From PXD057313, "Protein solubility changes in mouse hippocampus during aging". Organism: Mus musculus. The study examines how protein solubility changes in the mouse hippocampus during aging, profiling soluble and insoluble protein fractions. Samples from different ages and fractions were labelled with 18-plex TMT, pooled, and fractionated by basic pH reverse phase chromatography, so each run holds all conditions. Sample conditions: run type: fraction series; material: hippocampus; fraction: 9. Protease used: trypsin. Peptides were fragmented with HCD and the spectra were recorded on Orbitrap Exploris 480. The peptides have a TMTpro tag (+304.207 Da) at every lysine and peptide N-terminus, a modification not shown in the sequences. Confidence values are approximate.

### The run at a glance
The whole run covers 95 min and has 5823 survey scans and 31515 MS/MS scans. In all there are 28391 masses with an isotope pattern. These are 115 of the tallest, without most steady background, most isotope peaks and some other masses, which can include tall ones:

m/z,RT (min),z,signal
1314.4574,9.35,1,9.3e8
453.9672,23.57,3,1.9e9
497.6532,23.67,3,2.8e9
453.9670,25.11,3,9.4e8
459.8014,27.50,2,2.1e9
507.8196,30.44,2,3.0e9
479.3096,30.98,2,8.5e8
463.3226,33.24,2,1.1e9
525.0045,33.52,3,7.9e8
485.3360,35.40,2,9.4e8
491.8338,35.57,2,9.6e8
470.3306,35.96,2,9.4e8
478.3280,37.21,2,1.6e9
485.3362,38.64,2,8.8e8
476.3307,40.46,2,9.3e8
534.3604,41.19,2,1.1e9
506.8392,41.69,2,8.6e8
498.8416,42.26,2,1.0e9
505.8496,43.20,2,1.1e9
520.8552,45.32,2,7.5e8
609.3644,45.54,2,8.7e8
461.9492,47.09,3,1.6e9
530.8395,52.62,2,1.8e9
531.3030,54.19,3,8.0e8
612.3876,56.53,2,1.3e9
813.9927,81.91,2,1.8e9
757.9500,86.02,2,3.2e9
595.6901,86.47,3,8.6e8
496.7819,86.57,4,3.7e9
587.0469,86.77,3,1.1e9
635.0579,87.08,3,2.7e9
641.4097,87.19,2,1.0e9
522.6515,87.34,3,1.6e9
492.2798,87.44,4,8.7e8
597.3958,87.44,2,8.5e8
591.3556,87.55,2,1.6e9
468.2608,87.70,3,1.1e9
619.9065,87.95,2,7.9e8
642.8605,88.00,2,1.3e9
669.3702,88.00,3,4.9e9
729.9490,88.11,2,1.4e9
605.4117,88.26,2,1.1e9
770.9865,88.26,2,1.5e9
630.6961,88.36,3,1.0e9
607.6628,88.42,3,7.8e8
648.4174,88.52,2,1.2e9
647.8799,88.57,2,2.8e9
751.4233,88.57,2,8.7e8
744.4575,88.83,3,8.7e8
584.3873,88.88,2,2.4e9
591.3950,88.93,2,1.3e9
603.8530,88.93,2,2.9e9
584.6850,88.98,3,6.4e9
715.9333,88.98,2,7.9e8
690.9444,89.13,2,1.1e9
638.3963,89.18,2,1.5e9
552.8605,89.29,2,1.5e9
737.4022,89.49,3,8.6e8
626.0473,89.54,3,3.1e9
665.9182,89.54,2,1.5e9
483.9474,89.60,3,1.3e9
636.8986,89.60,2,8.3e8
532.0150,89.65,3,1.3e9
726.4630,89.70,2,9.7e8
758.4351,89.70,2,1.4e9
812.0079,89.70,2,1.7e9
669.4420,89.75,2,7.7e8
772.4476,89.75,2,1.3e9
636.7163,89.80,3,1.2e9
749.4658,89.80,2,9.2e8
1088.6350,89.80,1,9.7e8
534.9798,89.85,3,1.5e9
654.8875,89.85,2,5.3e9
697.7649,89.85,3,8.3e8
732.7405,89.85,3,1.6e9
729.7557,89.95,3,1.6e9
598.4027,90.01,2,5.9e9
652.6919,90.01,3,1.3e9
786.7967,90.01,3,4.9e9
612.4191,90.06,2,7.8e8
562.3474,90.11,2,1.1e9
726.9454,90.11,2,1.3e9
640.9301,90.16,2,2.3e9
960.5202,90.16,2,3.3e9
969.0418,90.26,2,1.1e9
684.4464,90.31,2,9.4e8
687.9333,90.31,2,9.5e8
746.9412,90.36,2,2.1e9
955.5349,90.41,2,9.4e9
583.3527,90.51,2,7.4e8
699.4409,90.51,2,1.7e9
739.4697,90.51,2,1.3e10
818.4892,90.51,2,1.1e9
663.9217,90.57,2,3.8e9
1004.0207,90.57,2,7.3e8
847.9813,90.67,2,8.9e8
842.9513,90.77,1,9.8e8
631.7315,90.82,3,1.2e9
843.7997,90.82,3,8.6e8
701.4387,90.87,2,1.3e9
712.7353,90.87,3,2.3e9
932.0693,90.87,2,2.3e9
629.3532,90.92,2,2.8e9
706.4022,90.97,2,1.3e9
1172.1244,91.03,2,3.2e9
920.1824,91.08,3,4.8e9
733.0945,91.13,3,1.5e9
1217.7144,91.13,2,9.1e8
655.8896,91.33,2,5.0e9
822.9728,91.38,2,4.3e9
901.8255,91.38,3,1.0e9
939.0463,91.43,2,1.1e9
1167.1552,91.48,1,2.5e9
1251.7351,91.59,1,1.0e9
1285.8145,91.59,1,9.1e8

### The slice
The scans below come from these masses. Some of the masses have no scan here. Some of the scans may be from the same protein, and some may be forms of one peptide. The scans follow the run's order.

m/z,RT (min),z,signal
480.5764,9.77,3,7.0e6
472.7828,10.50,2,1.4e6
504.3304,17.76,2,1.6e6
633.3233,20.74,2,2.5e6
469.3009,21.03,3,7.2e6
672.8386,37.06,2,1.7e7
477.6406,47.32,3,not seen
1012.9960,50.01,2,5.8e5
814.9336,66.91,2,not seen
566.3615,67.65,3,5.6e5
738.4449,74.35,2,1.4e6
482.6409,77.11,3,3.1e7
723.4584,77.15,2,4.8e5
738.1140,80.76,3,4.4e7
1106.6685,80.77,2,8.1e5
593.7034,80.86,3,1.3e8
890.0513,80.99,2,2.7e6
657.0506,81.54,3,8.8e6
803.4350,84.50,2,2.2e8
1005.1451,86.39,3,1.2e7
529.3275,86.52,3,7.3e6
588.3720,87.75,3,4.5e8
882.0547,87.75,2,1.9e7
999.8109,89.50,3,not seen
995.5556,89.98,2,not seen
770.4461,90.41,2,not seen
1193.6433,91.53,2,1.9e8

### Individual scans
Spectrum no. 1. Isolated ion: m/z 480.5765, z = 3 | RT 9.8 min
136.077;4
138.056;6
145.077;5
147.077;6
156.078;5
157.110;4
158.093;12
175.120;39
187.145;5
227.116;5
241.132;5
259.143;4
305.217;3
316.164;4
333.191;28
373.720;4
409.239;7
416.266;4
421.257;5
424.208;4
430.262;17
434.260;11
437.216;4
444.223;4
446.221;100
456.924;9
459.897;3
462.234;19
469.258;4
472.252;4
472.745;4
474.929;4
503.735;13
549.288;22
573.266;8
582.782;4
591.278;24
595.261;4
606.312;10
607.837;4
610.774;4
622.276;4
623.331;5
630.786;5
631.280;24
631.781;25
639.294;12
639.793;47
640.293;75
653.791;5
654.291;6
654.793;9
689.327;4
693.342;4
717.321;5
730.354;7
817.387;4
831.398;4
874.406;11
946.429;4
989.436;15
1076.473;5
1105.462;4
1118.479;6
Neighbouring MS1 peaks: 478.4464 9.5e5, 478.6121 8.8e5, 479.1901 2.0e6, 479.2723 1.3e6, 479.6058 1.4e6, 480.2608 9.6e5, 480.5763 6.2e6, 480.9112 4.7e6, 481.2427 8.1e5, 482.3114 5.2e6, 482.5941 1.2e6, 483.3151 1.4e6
Proposed sequence: EDGSREEGTR (99%)
Peak annotations: {"y1": 175.120, "y3": 333.191, "y4": 462.234, "y5": 591.278, "y8++": 446.221, "y9++": 503.735, "b1": 434.260, "b2": 549.288, "b3": 606.312, "b4": 693.342, "b8++": 582.782, "y1-H2O": 157.110, "y1-NH3": 158.093, "y2-NH3": 259.143, "y3-NH3": 316.164, "y4-H2O": 444.223, "y5-H2O": 573.266, "y6-NH3": 730.354, "y7-NH3": 817.387, "y8-NH3": 874.406, "y8-H2O++": 437.216, "y9-NH3": 989.436, "intact tag": 305.217}

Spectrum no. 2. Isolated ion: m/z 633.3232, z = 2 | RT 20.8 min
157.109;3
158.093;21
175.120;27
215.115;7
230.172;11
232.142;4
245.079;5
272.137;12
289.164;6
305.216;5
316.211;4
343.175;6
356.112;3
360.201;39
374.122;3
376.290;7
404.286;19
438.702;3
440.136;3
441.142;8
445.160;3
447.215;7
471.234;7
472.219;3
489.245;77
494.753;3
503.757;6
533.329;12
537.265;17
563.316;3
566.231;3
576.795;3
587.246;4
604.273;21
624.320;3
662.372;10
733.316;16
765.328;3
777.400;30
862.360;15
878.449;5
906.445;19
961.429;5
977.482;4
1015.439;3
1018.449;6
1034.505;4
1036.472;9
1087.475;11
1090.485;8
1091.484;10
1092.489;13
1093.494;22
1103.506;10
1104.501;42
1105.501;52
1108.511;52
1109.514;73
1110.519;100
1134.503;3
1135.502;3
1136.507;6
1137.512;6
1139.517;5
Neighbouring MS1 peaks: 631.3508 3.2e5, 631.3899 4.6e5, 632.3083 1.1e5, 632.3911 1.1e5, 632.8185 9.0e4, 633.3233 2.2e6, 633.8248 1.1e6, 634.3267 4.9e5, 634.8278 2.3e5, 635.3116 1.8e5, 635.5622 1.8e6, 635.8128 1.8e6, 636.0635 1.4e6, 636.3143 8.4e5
Proposed sequence: VEEDEAGGR (99%)
Peak annotations: {"y1": 175.120, "y2": 232.142, "y3": 289.164, "y4": 360.201, "y5": 489.245, "y6": 604.273, "y7": 733.316, "y8": 862.360, "b1": 404.286, "b2": 533.329, "b3": 662.372, "b4": 777.400, "b5": 906.445, "b6": 977.482, "b7": 1034.505, "y1-H2O": 157.109, "y1-NH3": 158.093, "y2-NH3": 215.115, "y3-NH3": 272.137, "y4-NH3": 343.175, "y5-H2O": 471.234, "y5-NH3": 472.219, "y6-NH3": 587.246, "a1": 376.290, "a5": 878.449, "precursor-H2O++": 624.320, "int. ED": 245.079, "int. EED-H2O": 356.112, "int. EED": 374.122, "int. EDEA": 445.160, "intact tag": 305.216}

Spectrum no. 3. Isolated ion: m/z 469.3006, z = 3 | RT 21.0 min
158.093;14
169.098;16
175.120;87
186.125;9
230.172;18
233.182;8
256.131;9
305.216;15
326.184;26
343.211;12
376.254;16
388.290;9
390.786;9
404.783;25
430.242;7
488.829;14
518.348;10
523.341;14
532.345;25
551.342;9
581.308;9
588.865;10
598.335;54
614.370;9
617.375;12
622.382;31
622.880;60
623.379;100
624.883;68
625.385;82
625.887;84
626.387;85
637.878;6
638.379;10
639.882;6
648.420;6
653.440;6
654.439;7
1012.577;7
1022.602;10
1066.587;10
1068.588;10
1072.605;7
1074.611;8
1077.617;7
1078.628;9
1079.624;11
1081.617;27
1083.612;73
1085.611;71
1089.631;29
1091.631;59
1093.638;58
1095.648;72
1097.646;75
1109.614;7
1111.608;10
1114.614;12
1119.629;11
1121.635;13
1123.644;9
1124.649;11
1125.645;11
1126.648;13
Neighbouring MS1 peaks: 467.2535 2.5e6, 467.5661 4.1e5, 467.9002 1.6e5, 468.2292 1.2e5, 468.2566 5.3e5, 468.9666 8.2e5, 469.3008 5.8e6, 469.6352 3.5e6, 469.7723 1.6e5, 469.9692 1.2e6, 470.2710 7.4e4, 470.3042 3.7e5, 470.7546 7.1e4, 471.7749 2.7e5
Proposed sequence: AKPASPAR (99%)
Peak annotations: {"y1": 175.120, "y3": 343.211, "y4": 430.242, "y6": 598.335, "b1": 376.254, "b2++": 404.783, "b4++": 488.829, "b5++": 532.345, "y1-NH3": 158.093, "y3-NH3": 326.184, "y6-NH3": 581.308, "b5-H2O++": 523.341, "intact tag": 305.216}

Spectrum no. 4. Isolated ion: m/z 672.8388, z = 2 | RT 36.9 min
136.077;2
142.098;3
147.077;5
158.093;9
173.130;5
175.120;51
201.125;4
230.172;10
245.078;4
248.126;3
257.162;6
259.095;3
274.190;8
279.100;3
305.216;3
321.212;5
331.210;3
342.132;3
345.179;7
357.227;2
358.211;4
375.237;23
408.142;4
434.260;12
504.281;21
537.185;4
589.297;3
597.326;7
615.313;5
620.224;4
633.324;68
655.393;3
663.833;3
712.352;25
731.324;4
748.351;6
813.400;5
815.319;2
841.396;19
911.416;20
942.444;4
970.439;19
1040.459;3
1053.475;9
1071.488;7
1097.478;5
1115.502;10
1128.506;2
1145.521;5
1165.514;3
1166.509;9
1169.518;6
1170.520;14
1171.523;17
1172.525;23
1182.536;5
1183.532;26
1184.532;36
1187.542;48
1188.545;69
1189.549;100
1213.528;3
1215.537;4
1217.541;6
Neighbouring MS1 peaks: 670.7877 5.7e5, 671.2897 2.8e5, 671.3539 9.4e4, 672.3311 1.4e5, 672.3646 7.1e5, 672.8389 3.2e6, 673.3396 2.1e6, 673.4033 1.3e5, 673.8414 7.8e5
Proposed sequence: EYDEETVR (99%)
Peak annotations: {"y1": 175.120, "y2": 274.190, "y3": 375.237, "y4": 504.281, "y5": 633.324, "y6": 748.351, "y7": 911.416, "b1": 434.260, "b2": 597.326, "b3": 712.352, "b4": 841.396, "b5": 970.439, "b6": 1071.488, "y1-NH3": 158.093, "y2-NH3": 257.162, "y3-H2O": 357.227, "y3-NH3": 358.211, "y5-H2O": 615.313, "y6-NH3": 731.324, "b6-H2O": 1053.475, "a4": 813.400, "a5": 942.444, "precursor-H2O++": 663.833, "int. TV-CO": 173.130, "int. TV": 201.125, "int. DE": 245.078, "int. EE": 259.095, "int. YD": 279.100, "int. YDE": 408.142, "int. YDEE": 537.185, "imm Y": 136.077, "intact tag": 305.216}

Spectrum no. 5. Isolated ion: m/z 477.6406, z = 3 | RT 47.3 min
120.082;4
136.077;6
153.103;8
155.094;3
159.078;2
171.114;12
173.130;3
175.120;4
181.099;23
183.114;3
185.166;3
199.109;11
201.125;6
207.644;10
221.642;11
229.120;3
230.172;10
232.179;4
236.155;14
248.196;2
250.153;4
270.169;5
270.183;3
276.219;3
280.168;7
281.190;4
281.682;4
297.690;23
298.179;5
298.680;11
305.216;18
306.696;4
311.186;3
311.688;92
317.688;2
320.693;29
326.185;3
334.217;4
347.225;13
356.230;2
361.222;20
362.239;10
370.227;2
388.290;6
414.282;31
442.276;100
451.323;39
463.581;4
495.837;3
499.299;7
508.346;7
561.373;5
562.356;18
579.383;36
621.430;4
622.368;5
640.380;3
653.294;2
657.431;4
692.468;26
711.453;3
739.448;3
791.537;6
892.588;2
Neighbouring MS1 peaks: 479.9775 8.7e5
Proposed sequence: HPTVLQK (99%)
Peak annotations: {"y1": 451.323, "y2": 579.383, "y3": 692.468, "y4": 791.537, "y5": 892.588, "b1": 442.276, "b1++": 221.642, "b2++": 270.169, "b3": 640.380, "b3++": 320.693, "b4": 739.448, "b4++": 370.227, "y2-H2O": 561.373, "y2-NH3": 562.356, "y2-NH3++": 281.682, "b3-H2O": 622.368, "b3-H2O++": 311.688, "b4-H2O++": 361.222, "a1": 414.282, "a4": 711.453, "int. PT-CO": 171.114, "int. TV-CO": 173.130, "int. PT-H2O": 181.099, "int. TV-H2O": 183.114, "int. PT": 199.109, "int. TV": 201.125, "int. PTV-H2O": 280.168, "int. PTV": 298.179, "intact tag": 305.216}

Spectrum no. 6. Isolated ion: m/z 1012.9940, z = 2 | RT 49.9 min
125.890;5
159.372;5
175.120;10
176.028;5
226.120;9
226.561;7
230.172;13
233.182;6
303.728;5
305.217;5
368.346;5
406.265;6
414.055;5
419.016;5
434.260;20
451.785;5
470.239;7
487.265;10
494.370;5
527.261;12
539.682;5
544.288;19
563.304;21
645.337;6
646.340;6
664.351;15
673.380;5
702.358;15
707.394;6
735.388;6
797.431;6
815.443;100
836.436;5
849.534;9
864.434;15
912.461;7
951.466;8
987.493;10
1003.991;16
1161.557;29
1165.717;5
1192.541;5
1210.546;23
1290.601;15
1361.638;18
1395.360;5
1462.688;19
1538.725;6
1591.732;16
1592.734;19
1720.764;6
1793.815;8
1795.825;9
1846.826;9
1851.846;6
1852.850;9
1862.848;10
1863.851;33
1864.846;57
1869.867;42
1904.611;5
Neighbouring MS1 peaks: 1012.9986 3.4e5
Proposed sequence: EETAESSGDLGTGPQSR (99%)
Peak annotations: {"y1": 175.120, "y4": 487.265, "y5": 544.288, "y6": 645.337, "y7": 702.358, "y8": 815.443, "y10": 987.493, "y12": 1161.557, "y13": 1290.601, "y14": 1361.638, "y15": 1462.688, "y16": 1591.732, "b1": 434.260, "b2": 563.304, "b3": 664.351, "b4": 735.388, "b5": 864.434, "b6": 951.466, "b9": 1210.546, "b13": 1538.725, "y4-NH3": 470.239, "y5-NH3": 527.261, "y8-H2O": 797.431, "y9-H2O": 912.461, "b3-H2O": 646.340, "b9-H2O": 1192.541, "a1": 406.265, "a4": 707.394, "a5": 836.436, "precursor-H2O++": 1003.991, "int. PQ": 226.120, "intact tag": 305.217, "y16 M+1": 1592.734}

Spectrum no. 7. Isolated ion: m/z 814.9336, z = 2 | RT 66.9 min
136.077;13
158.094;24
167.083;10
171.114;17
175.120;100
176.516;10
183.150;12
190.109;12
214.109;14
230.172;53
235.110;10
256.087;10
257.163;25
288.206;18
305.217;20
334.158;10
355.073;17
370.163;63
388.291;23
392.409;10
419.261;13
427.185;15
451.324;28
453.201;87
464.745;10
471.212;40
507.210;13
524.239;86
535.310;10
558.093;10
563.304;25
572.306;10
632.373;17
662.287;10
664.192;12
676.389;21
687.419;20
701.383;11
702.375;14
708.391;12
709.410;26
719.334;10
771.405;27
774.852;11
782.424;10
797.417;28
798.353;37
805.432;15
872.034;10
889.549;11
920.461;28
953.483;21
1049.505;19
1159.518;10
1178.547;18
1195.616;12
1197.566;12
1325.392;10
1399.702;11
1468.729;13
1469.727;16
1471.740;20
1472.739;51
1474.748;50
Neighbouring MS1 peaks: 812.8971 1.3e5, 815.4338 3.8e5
Proposed sequence: EEIEDEEK (99%)
Peak annotations: {"y1": 451.324, "y3": 709.410, "y5": 953.483, "y7": 1195.616, "b2": 563.304, "b3": 676.389, "b4": 805.432, "b5": 920.461, "b6": 1049.505, "b7": 1178.547, "a2": 535.310, "intact tag": 305.217}

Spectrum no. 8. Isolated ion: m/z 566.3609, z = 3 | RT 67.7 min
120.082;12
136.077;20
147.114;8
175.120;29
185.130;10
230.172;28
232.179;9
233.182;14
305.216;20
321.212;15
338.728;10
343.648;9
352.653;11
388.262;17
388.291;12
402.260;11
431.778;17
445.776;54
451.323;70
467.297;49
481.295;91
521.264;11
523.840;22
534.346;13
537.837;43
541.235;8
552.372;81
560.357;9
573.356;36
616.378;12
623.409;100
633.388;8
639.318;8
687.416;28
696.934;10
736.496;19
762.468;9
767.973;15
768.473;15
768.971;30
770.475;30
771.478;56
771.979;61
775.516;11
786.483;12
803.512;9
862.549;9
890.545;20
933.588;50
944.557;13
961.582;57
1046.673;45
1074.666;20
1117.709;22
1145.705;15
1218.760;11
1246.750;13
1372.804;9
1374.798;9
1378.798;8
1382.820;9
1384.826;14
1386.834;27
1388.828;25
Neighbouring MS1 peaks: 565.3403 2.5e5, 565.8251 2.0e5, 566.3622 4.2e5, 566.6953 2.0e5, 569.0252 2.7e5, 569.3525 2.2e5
Proposed sequence: RTAAVSAIATK (99%)
Peak annotations: {"y1": 451.323, "y2": 552.372, "y3": 623.409, "y4": 736.496, "b5": 803.512, "b5++": 402.260, "b6": 890.545, "b6++": 445.776, "b7": 961.582, "b7++": 481.295, "b8": 1074.666, "b8++": 537.837, "b9": 1145.705, "b9++": 573.356, "b10": 1246.750, "b3-NH3": 616.378, "b4-NH3": 687.416, "b5-NH3": 786.483, "b7-NH3": 944.557, "a5": 775.516, "a6": 862.549, "a7": 933.588, "a8": 1046.673, "a9": 1117.709, "a10": 1218.760, "precursor-H2O+++": 560.357, "int. AI": 185.130, "intact tag": 305.216}

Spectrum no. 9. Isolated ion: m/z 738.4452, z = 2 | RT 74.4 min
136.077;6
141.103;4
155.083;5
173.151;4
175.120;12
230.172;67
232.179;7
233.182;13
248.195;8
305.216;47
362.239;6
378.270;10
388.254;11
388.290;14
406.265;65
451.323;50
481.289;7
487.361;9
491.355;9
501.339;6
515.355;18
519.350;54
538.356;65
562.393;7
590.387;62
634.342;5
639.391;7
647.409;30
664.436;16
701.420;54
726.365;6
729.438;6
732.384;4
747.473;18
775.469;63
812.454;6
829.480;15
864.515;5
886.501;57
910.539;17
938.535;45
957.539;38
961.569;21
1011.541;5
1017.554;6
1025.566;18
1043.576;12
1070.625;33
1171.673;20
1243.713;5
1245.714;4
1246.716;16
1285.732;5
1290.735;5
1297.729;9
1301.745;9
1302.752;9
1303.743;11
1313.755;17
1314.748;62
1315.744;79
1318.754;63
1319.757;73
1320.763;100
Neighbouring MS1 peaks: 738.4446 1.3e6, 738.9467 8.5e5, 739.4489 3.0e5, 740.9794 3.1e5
Proposed sequence: TLAGQYSK (99%)
Peak annotations: {"y1": 451.323, "y2": 538.356, "y3": 701.420, "y4": 829.480, "y5": 886.501, "y6": 957.539, "y7": 1070.625, "b1": 406.265, "b2": 519.350, "b3": 590.387, "b4": 647.409, "b5": 775.469, "b6": 938.535, "b7": 1025.566, "y4-NH3": 812.454, "b2-H2O": 501.339, "a1": 378.270, "a2": 491.355, "a3": 562.393, "a5": 747.473, "a6": 910.539, "precursor-H2O++": 729.438, "imm Y": 136.077, "intact tag": 305.216}

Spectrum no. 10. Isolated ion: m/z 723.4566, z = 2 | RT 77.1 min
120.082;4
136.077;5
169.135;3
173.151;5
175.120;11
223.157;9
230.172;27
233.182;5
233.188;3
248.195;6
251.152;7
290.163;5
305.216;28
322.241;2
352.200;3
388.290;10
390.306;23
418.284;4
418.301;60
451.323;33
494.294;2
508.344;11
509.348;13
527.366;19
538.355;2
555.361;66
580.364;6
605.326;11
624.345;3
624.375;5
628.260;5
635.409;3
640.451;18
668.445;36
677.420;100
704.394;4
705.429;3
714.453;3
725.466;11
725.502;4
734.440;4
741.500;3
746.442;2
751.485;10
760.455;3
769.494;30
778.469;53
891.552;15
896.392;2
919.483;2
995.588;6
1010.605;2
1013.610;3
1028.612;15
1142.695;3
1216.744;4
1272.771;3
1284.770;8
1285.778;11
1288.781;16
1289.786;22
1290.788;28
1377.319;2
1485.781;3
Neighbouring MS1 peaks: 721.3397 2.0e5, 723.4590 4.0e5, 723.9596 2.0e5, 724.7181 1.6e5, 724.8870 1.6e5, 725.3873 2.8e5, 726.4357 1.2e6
Proposed sequence: LHITPEK (99%)
Peak annotations: {"y1": 451.323, "y2": 580.364, "y3": 677.420, "y4": 778.469, "y5": 891.552, "y6": 1028.612, "b1": 418.301, "b2": 555.361, "b3": 668.445, "b4": 769.494, "b6": 995.588, "y4-H2O": 760.455, "y6-H2O": 1010.605, "b4-H2O": 751.485, "a1": 390.306, "a2": 527.366, "a3": 640.451, "a4": 741.500, "precursor-H2O++": 714.453, "int. HI-CO": 223.157, "int. HI": 251.152, "int. HIT": 352.200, "intact tag": 305.216}

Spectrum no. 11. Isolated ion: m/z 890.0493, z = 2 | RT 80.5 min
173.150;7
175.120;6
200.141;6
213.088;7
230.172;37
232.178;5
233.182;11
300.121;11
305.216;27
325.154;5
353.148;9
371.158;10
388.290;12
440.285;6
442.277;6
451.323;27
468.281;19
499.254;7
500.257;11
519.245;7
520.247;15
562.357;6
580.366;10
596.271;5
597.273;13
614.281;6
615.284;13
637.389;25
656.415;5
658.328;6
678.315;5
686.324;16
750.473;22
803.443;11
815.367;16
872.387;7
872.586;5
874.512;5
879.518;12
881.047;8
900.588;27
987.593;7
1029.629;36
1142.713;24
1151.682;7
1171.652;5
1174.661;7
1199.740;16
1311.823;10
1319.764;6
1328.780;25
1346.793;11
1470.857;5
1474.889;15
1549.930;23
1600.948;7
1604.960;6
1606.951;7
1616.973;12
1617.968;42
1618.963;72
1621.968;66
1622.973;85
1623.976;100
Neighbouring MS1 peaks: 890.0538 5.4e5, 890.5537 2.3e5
Proposed sequence: YKELGEK (99%)
Peak annotations: {"y1": 451.323, "y2": 580.366, "y3": 637.389, "y4": 750.473, "y5": 879.518, "y6": 1311.823, "y6++": 656.415, "b1": 468.281, "b2": 900.588, "b3": 1029.629, "b4": 1142.713, "b5": 1199.740, "b6": 1328.780, "y2-H2O": 562.357, "a1": 440.285, "a2": 872.586, "precursor-H2O++": 881.047, "intact tag": 305.216}

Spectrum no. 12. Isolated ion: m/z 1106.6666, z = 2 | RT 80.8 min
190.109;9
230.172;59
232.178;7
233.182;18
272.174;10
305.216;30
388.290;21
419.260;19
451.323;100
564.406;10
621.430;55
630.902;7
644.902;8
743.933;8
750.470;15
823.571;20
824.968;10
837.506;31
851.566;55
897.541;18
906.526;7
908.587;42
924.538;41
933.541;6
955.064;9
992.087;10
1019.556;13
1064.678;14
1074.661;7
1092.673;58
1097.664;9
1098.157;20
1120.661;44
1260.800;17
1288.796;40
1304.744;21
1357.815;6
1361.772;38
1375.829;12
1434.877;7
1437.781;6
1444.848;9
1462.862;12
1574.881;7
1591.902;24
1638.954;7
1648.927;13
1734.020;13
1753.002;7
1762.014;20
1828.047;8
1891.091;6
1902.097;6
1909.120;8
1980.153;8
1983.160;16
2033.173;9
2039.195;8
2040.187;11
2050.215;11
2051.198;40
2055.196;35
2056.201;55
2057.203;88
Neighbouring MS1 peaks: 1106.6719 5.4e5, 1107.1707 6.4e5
Proposed sequence: NKGPSPVSSEGIK (99%)
Peak annotations: {"y1": 451.323, "y2": 564.406, "y3": 621.430, "y4": 750.470, "y5": 837.506, "y6": 924.538, "y8": 1120.661, "y10": 1304.744, "y11": 1361.772, "y12++": 897.541, "b1": 419.260, "b2": 851.566, "b3": 908.587, "b5": 1092.673, "b7": 1288.796, "b7++": 644.902, "b8": 1375.829, "b9": 1462.862, "b10": 1591.902, "b11": 1648.927, "b11++": 824.968, "b12": 1762.014, "y6-H2O": 906.526, "b5-H2O": 1074.661, "b8-H2O": 1357.815, "b9-H2O": 1444.848, "b10-NH3": 1574.881, "a2": 823.571, "a5": 1064.678, "a7": 1260.800, "a12": 1734.020, "precursor-H2O++": 1097.664, "precursor-NH3++": 1098.157, "intact tag": 305.216}

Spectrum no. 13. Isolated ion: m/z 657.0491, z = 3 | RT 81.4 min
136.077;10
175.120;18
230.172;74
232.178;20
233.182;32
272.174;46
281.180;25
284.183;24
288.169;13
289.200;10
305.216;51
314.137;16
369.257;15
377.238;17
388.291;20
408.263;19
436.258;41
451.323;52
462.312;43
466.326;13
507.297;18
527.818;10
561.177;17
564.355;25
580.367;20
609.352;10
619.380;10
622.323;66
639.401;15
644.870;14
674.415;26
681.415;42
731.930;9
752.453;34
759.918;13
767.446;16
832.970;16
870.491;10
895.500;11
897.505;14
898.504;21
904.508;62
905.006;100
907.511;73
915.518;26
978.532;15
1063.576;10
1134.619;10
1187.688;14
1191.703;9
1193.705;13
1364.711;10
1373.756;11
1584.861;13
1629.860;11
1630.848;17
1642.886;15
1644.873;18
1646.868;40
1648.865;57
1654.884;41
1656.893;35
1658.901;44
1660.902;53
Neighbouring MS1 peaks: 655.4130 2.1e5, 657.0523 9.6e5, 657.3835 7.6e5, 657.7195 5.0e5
Proposed sequence: MADKYATEK (99%)
Peak annotations: {"y1": 451.323, "y2": 580.367, "y3": 681.415, "y4": 752.453, "y5": 915.518, "y6++": 674.415, "y7++": 731.930, "y8++": 767.446, "b1": 436.258, "b2": 507.297, "b3": 622.323, "b4++": 527.818, "b5++": 609.352, "b6++": 644.870, "b8++": 759.918, "y5-H2O": 897.505, "a1": 408.263, "int. ADK": 619.380, "imm Y": 136.077, "intact tag": 305.216}

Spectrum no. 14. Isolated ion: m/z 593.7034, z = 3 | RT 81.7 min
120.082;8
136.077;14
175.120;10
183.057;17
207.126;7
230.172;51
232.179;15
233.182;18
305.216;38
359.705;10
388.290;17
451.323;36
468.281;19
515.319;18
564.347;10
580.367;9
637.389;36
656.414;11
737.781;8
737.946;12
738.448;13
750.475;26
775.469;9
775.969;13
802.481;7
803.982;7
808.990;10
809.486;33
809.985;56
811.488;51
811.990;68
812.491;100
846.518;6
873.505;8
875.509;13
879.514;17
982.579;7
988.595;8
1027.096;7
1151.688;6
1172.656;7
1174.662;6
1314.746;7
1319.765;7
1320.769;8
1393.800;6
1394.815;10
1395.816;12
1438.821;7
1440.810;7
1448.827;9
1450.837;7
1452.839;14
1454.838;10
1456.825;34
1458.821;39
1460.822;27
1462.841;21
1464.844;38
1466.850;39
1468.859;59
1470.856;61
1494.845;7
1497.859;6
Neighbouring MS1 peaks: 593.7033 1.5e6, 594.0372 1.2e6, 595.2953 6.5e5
The same neutral mass as scan 11, at another charge. Shared peaks include that scan's b1, y1, y2, y3, y4, y5 and y6++.
Proposed sequence: YKELGEK (90%)
Peak annotations: {"y1": 451.323, "y2": 580.367, "y3": 637.389, "y4": 750.475, "y5": 879.514, "y6++": 656.414, "b1": 468.281, "b3++": 515.319, "imm Y": 136.077, "intact tag": 305.216}

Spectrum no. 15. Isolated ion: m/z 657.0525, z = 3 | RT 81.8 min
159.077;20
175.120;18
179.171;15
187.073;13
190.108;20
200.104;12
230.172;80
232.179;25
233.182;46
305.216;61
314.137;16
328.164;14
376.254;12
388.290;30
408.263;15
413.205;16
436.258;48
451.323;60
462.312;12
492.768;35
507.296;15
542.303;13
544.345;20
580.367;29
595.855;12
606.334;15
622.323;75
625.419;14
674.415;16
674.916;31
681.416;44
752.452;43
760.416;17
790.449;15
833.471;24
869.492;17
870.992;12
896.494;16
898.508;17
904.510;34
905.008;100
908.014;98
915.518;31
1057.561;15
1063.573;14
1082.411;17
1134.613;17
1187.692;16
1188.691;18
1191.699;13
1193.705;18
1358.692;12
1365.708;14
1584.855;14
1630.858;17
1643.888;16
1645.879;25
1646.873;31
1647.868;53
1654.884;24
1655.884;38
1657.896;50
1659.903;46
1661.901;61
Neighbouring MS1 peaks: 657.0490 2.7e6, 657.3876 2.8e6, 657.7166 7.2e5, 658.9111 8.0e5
Same precursor as scan 13 and at about the same time. Shared peaks include that scan's b2, b3, y1, y2, y3, y4, y5 and y6++.
Proposed sequence: MADKYATEK (99%)
Peak annotations: {"y1": 451.323, "y2": 580.367, "y3": 681.416, "y4": 752.452, "y5": 915.518, "y6++": 674.415, "b1": 436.258, "b2": 507.296, "b3": 622.323, "a1": 408.263, "intact tag": 305.216}

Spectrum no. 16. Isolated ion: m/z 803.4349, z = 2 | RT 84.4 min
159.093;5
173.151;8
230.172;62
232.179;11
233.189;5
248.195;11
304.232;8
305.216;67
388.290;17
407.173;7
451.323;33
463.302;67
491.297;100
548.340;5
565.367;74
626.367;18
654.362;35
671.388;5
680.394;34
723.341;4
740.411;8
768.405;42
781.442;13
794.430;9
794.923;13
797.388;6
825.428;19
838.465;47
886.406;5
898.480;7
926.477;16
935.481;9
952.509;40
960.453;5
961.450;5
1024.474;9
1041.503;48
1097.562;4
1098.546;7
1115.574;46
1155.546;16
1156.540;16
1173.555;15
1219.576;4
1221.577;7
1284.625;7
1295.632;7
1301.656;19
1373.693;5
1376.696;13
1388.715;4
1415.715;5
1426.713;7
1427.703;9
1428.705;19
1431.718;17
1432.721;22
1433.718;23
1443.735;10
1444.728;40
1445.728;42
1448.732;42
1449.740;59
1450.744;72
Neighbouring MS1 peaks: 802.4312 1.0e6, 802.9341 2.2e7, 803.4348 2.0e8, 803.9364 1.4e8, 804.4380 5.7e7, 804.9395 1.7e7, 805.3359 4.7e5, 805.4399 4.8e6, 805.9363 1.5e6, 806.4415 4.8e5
Proposed sequence: WYNGTDNK (99%)
Peak annotations: {"y1": 451.323, "y2": 565.367, "y3": 680.394, "y4": 781.442, "y5": 838.465, "y6": 952.509, "y7": 1115.574, "b1": 491.297, "b2": 654.362, "b3": 768.405, "b4": 825.428, "b5": 926.477, "b6": 1041.503, "b7": 1155.546, "y2-NH3": 548.340, "y6-NH3": 935.481, "y7-H2O": 1097.562, "y7-NH3": 1098.546, "b6-NH3": 1024.474, "a1": 463.302, "a2": 626.367, "a3": 740.411, "a5": 898.480, "precursor-H2O++": 794.430, "precursor-NH3++": 794.923, "imm W": 159.093, "intact tag": 305.216, "b7 M+1": 1156.540}

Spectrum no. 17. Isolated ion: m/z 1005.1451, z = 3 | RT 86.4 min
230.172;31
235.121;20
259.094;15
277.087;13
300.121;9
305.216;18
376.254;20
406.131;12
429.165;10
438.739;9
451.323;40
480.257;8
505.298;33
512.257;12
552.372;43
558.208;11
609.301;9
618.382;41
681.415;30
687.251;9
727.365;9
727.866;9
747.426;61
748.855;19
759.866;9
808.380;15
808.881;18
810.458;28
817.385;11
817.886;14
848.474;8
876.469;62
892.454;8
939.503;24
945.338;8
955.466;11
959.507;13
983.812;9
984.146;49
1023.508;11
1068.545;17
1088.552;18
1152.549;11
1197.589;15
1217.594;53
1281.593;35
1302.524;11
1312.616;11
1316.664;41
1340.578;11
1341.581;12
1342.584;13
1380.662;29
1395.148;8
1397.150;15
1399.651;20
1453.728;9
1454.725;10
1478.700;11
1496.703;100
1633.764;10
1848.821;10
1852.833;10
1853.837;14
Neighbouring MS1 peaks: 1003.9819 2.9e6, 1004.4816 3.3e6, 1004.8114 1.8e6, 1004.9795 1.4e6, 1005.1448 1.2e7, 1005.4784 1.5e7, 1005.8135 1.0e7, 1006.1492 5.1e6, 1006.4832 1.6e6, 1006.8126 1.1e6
Proposed sequence: AELEEM[Oxidation]EEVHPSDEEEEETK (99%)
Peak annotations: {"y1": 451.323, "y2": 552.372, "y3": 681.415, "y4": 810.458, "y5": 939.503, "y6": 1068.545, "y7": 1197.589, "y8": 1312.616, "y9": 1399.651, "y10": 1496.703, "y10++": 748.855, "y11": 1633.764, "y11++": 817.385, "b1": 376.254, "b2": 505.298, "b3": 618.382, "b4": 747.426, "b5": 876.469, "b6": 1023.508, "b7": 1152.549, "b8": 1281.593, "b9": 1380.662, "y10-H2O": 1478.700, "y11-H2O++": 808.380, "b6-CH4SO": 959.507, "b7-CH4SO": 1088.552, "b8-CH4SO": 1217.594, "b9-CH4SO": 1316.664, "b10-CH4SO": 1453.728, "a5": 848.474, "precursor-CH4SO+++": 983.812, "int. HP": 235.121, "int. EE": 259.094, "int. EM[Oxidation]": 277.087, "int. PSD": 300.121, "int. EEM[Oxidation]": 406.131, "int. PSDE": 429.165, "int. PSDEE": 558.208, "int. PSDEEE": 687.251, "intact tag": 305.216, "y11-H2O++ M+1": 808.881, "y11++ M+1": 817.886, "b10-CH4SO M+1": 1454.725}

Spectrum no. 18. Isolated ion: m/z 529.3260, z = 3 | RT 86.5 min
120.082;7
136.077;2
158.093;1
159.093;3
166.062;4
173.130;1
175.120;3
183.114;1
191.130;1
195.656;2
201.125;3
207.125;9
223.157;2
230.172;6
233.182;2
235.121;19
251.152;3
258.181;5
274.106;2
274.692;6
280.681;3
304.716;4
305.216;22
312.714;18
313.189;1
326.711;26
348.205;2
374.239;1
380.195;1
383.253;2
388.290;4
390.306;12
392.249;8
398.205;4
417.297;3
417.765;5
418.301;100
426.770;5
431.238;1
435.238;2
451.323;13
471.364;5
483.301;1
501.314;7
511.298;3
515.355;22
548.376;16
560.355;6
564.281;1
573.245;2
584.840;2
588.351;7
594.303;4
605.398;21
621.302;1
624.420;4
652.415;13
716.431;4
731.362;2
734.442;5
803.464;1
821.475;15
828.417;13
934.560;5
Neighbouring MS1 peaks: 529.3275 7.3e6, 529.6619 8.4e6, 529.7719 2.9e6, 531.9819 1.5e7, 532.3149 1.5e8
Proposed sequence: IPHLSEGPK (99%)
Peak annotations: {"y1": 451.323, "y2": 548.376, "y2++": 274.692, "y3": 605.398, "y4": 734.442, "y5": 821.475, "y6": 934.560, "y8++": 584.840, "b1": 418.301, "b2": 515.355, "b3": 652.415, "b3++": 326.711, "b4++": 383.253, "b5++": 426.770, "y4-H2O": 716.431, "y5-H2O": 803.464, "b5-H2O++": 417.765, "a1": 390.306, "a3": 624.420, "int. LS-CO": 173.130, "int. LS-H2O": 183.114, "int. LS": 201.125, "int. PH-CO": 207.125, "int. HL-CO": 223.157, "int. PH": 235.121, "int. HL": 251.152, "int. SEG": 274.106, "int. PHL": 348.205, "int. PHLS": 435.238, "int. PHLSE": 564.281, "int. PHLSEG": 621.302, "intact tag": 305.216}

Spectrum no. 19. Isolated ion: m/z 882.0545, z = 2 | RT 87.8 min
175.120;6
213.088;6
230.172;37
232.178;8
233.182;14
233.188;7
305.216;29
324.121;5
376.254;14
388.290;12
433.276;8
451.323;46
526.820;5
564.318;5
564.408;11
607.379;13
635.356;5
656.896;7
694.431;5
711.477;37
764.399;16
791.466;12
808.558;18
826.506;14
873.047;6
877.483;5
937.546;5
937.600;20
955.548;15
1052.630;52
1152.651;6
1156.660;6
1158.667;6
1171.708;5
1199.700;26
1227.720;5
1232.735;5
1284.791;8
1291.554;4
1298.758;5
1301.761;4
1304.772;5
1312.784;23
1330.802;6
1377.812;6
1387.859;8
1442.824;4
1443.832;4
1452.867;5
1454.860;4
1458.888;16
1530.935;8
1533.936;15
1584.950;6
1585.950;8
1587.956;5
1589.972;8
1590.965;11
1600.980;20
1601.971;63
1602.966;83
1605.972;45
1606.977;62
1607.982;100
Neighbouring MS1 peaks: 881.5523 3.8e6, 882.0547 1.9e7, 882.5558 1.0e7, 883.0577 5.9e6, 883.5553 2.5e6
Proposed sequence: AKEDFLK (99%)
Peak annotations: {"y1": 451.323, "y2": 564.408, "y3": 711.477, "y4": 826.506, "y5": 955.548, "y6": 1387.859, "y6++": 694.431, "b1": 376.254, "b2": 808.558, "b3": 937.600, "b4": 1052.630, "b4++": 526.820, "b5": 1199.700, "b6": 1312.784, "b6++": 656.896, "y5-H2O": 937.546, "a5": 1171.708, "a6": 1284.791, "precursor-H2O++": 873.047, "intact tag": 305.216}

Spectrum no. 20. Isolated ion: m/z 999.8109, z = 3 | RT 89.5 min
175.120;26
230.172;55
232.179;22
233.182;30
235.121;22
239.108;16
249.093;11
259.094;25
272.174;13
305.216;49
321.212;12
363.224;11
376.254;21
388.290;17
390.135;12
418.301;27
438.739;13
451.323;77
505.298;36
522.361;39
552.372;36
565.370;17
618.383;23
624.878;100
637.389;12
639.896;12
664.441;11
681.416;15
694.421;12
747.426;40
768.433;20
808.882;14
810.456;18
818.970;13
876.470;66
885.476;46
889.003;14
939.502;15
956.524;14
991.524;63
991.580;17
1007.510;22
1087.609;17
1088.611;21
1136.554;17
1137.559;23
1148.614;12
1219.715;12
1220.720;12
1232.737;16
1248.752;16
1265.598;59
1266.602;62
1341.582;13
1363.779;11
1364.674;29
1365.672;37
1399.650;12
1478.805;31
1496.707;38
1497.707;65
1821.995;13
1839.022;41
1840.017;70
Relative to scan 17, the neutral mass is about 16.00 Da lighter. Shared peaks include scan 17's b5, y1, y2, y3, y4, y5, y9 and y10. Moved by the same mass: scan 17's b6 to 1007.510, b7 to 1136.554, b8 to 1265.598, b9 to 1364.674.
Proposed sequence: AELEEMEEVHPSDEEEEETK (99%)
Peak annotations: {"y1": 451.323, "y2": 552.372, "y3": 681.416, "y4": 810.456, "y5": 939.502, "y9": 1399.650, "y10": 1496.707, "b1": 376.254, "b2": 505.298, "b3": 618.383, "b4": 747.426, "b5": 876.470, "b6": 1007.510, "b7": 1136.554, "b8": 1265.598, "b9": 1364.674, "int. EEM": 390.135, "intact tag": 305.216, "b7 M+1": 1137.559, "b8 M+1": 1266.602, "b9 M+1": 1365.672, "y10 M+1": 1497.707}

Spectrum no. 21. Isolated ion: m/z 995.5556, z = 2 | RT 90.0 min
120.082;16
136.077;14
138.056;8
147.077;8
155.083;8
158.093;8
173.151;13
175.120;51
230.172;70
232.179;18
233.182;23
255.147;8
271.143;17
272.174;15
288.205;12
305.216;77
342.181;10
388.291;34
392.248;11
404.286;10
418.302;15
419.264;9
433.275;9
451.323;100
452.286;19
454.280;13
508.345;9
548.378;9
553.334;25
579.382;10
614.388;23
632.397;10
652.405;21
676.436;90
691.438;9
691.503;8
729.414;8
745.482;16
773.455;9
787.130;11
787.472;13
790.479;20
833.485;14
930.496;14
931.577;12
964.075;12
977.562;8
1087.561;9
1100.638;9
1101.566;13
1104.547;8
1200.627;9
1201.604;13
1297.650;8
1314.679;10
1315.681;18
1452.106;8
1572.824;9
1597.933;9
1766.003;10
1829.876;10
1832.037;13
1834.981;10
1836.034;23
Proposed sequence: FTVYDNGVNPQK (99%)
Peak annotations: {"y1": 451.323, "y2": 579.382, "y3": 676.436, "y4": 790.479, "b1": 452.286, "b2": 553.334, "b3": 652.405, "b5": 930.496, "b7": 1101.566, "b8": 1200.627, "b9": 1314.679, "y4-NH3": 773.455, "b9-NH3": 1297.650, "int. NGV": 271.143, "imm F": 120.082, "imm Y": 136.077, "intact tag": 305.216}

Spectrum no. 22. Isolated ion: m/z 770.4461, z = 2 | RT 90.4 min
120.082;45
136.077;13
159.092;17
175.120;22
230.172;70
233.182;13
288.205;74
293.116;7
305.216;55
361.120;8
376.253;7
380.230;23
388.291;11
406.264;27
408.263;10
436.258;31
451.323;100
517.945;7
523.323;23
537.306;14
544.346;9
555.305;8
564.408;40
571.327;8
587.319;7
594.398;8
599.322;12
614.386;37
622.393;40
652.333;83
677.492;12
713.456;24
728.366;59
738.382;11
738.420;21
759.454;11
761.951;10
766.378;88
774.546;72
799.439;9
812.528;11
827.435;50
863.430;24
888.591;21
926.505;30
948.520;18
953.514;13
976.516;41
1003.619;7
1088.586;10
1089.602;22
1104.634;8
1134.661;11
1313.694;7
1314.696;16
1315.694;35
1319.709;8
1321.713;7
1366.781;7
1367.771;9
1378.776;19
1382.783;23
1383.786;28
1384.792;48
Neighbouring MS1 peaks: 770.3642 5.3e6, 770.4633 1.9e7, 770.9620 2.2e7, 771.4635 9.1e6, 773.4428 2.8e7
Proposed sequence: MYEVVYK (99%)
Peak annotations: {"y1": 451.323, "y2": 614.386, "y3": 713.456, "y4": 812.528, "y6": 1104.634, "b1": 436.258, "b2": 599.322, "b3": 728.366, "b4": 827.435, "b5": 926.505, "a1": 408.263, "a2": 571.327, "a4": 799.439, "imm Y": 136.077, "intact tag": 305.216}

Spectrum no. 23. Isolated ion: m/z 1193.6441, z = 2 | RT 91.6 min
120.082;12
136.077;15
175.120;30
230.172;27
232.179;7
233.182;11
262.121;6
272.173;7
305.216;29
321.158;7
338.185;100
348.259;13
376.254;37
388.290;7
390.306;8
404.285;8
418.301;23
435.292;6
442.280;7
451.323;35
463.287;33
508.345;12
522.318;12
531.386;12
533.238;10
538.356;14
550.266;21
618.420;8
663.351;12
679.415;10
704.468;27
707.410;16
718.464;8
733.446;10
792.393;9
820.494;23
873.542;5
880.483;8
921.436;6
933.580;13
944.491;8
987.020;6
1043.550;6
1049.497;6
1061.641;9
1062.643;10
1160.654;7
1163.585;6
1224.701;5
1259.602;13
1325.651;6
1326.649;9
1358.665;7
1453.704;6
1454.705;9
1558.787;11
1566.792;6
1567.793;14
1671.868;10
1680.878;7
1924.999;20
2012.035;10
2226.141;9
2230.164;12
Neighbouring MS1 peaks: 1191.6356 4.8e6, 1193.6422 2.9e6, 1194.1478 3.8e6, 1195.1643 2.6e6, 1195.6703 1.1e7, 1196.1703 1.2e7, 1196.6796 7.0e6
Proposed sequence: ASPFLLQYIQEEIPDYR (99%)
Peak annotations: {"y1": 175.120, "y2": 338.185, "y4": 550.266, "y5": 663.351, "y6": 792.393, "y7": 921.436, "y8": 1049.497, "y10": 1325.651, "y11": 1453.704, "y12": 1566.792, "b1": 376.254, "b2": 463.287, "b4": 707.410, "b5": 820.494, "b6": 933.580, "b7": 1061.641, "b8": 1224.701, "y2-NH3": 321.158, "y4-NH3": 533.238, "a1": 348.259, "a2": 435.292, "a4": 679.415, "imm F": 120.082, "imm Y": 136.077, "intact tag": 305.216, "b7 M+1": 1062.643, "y10 M+1": 1326.649, "y11 M+1": 1454.705}

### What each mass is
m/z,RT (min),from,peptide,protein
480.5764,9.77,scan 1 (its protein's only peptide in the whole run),EDGSREEGTR,Iqsec2 (rests on one peptide)
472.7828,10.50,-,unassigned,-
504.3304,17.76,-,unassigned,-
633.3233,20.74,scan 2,VEEDEAGGR,Ufd1
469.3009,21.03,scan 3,AKPASPAR,Map1a
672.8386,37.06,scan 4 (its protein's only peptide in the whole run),EYDEETVR,Nadk2 (rests on one peptide)
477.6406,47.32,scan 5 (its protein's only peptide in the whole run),HPTVLQK,Scaper (rests on one peptide)
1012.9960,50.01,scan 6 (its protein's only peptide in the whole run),EETAESSGDLGTGPQSR,Slc35f3 (rests on one peptide)
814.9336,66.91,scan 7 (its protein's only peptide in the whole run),EEIEDEEK,Irak4 (rests on one peptide)
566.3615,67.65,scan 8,RTAAVSAIATK,Crym
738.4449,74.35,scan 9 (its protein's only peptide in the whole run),TLAGQYSK,Adam23 (rests on one peptide)
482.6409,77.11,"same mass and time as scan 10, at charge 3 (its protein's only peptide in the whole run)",LHITPEK,Sacm1l (rests on one peptide)
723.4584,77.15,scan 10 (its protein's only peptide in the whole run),LHITPEK,Sacm1l (rests on one peptide)
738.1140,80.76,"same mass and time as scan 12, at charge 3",NKGPSPVSSEGIK,Slc12a5
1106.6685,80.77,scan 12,NKGPSPVSSEGIK,Slc12a5
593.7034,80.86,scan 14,YKELGEK,Pdia3
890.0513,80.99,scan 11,YKELGEK,Pdia3
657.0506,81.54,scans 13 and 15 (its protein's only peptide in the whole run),MADKYATEK,Map7d2 (rests on one peptide)
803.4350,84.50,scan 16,WYNGTDNK,Got1
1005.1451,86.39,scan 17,AELEEM[Oxidation]EEVHPSDEEEEETK,Map1a
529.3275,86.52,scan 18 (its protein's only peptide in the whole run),IPHLSEGPK,Acbd5 (rests on one peptide)
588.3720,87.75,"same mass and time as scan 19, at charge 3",AKEDFLK,Prkaca
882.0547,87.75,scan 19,AKEDFLK,Prkaca
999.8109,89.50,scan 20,AELEEMEEVHPSDEEEEETK,Map1a
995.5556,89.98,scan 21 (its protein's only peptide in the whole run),FTVYDNGVNPQK,Tub (rests on one peptide)
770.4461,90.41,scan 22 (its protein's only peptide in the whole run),MYEVVYK,Pcyox1 (rests on one peptide)
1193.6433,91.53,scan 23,ASPFLLQYIQEEIPDYR,Prpsap2

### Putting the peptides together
- Scans 3, 17 and 20: 2 peptides of Microtubule-associated protein 1A (Map1a, Q9QYR6). These scans cover residues 656-675 and 2587-2594 of its 2776 residues.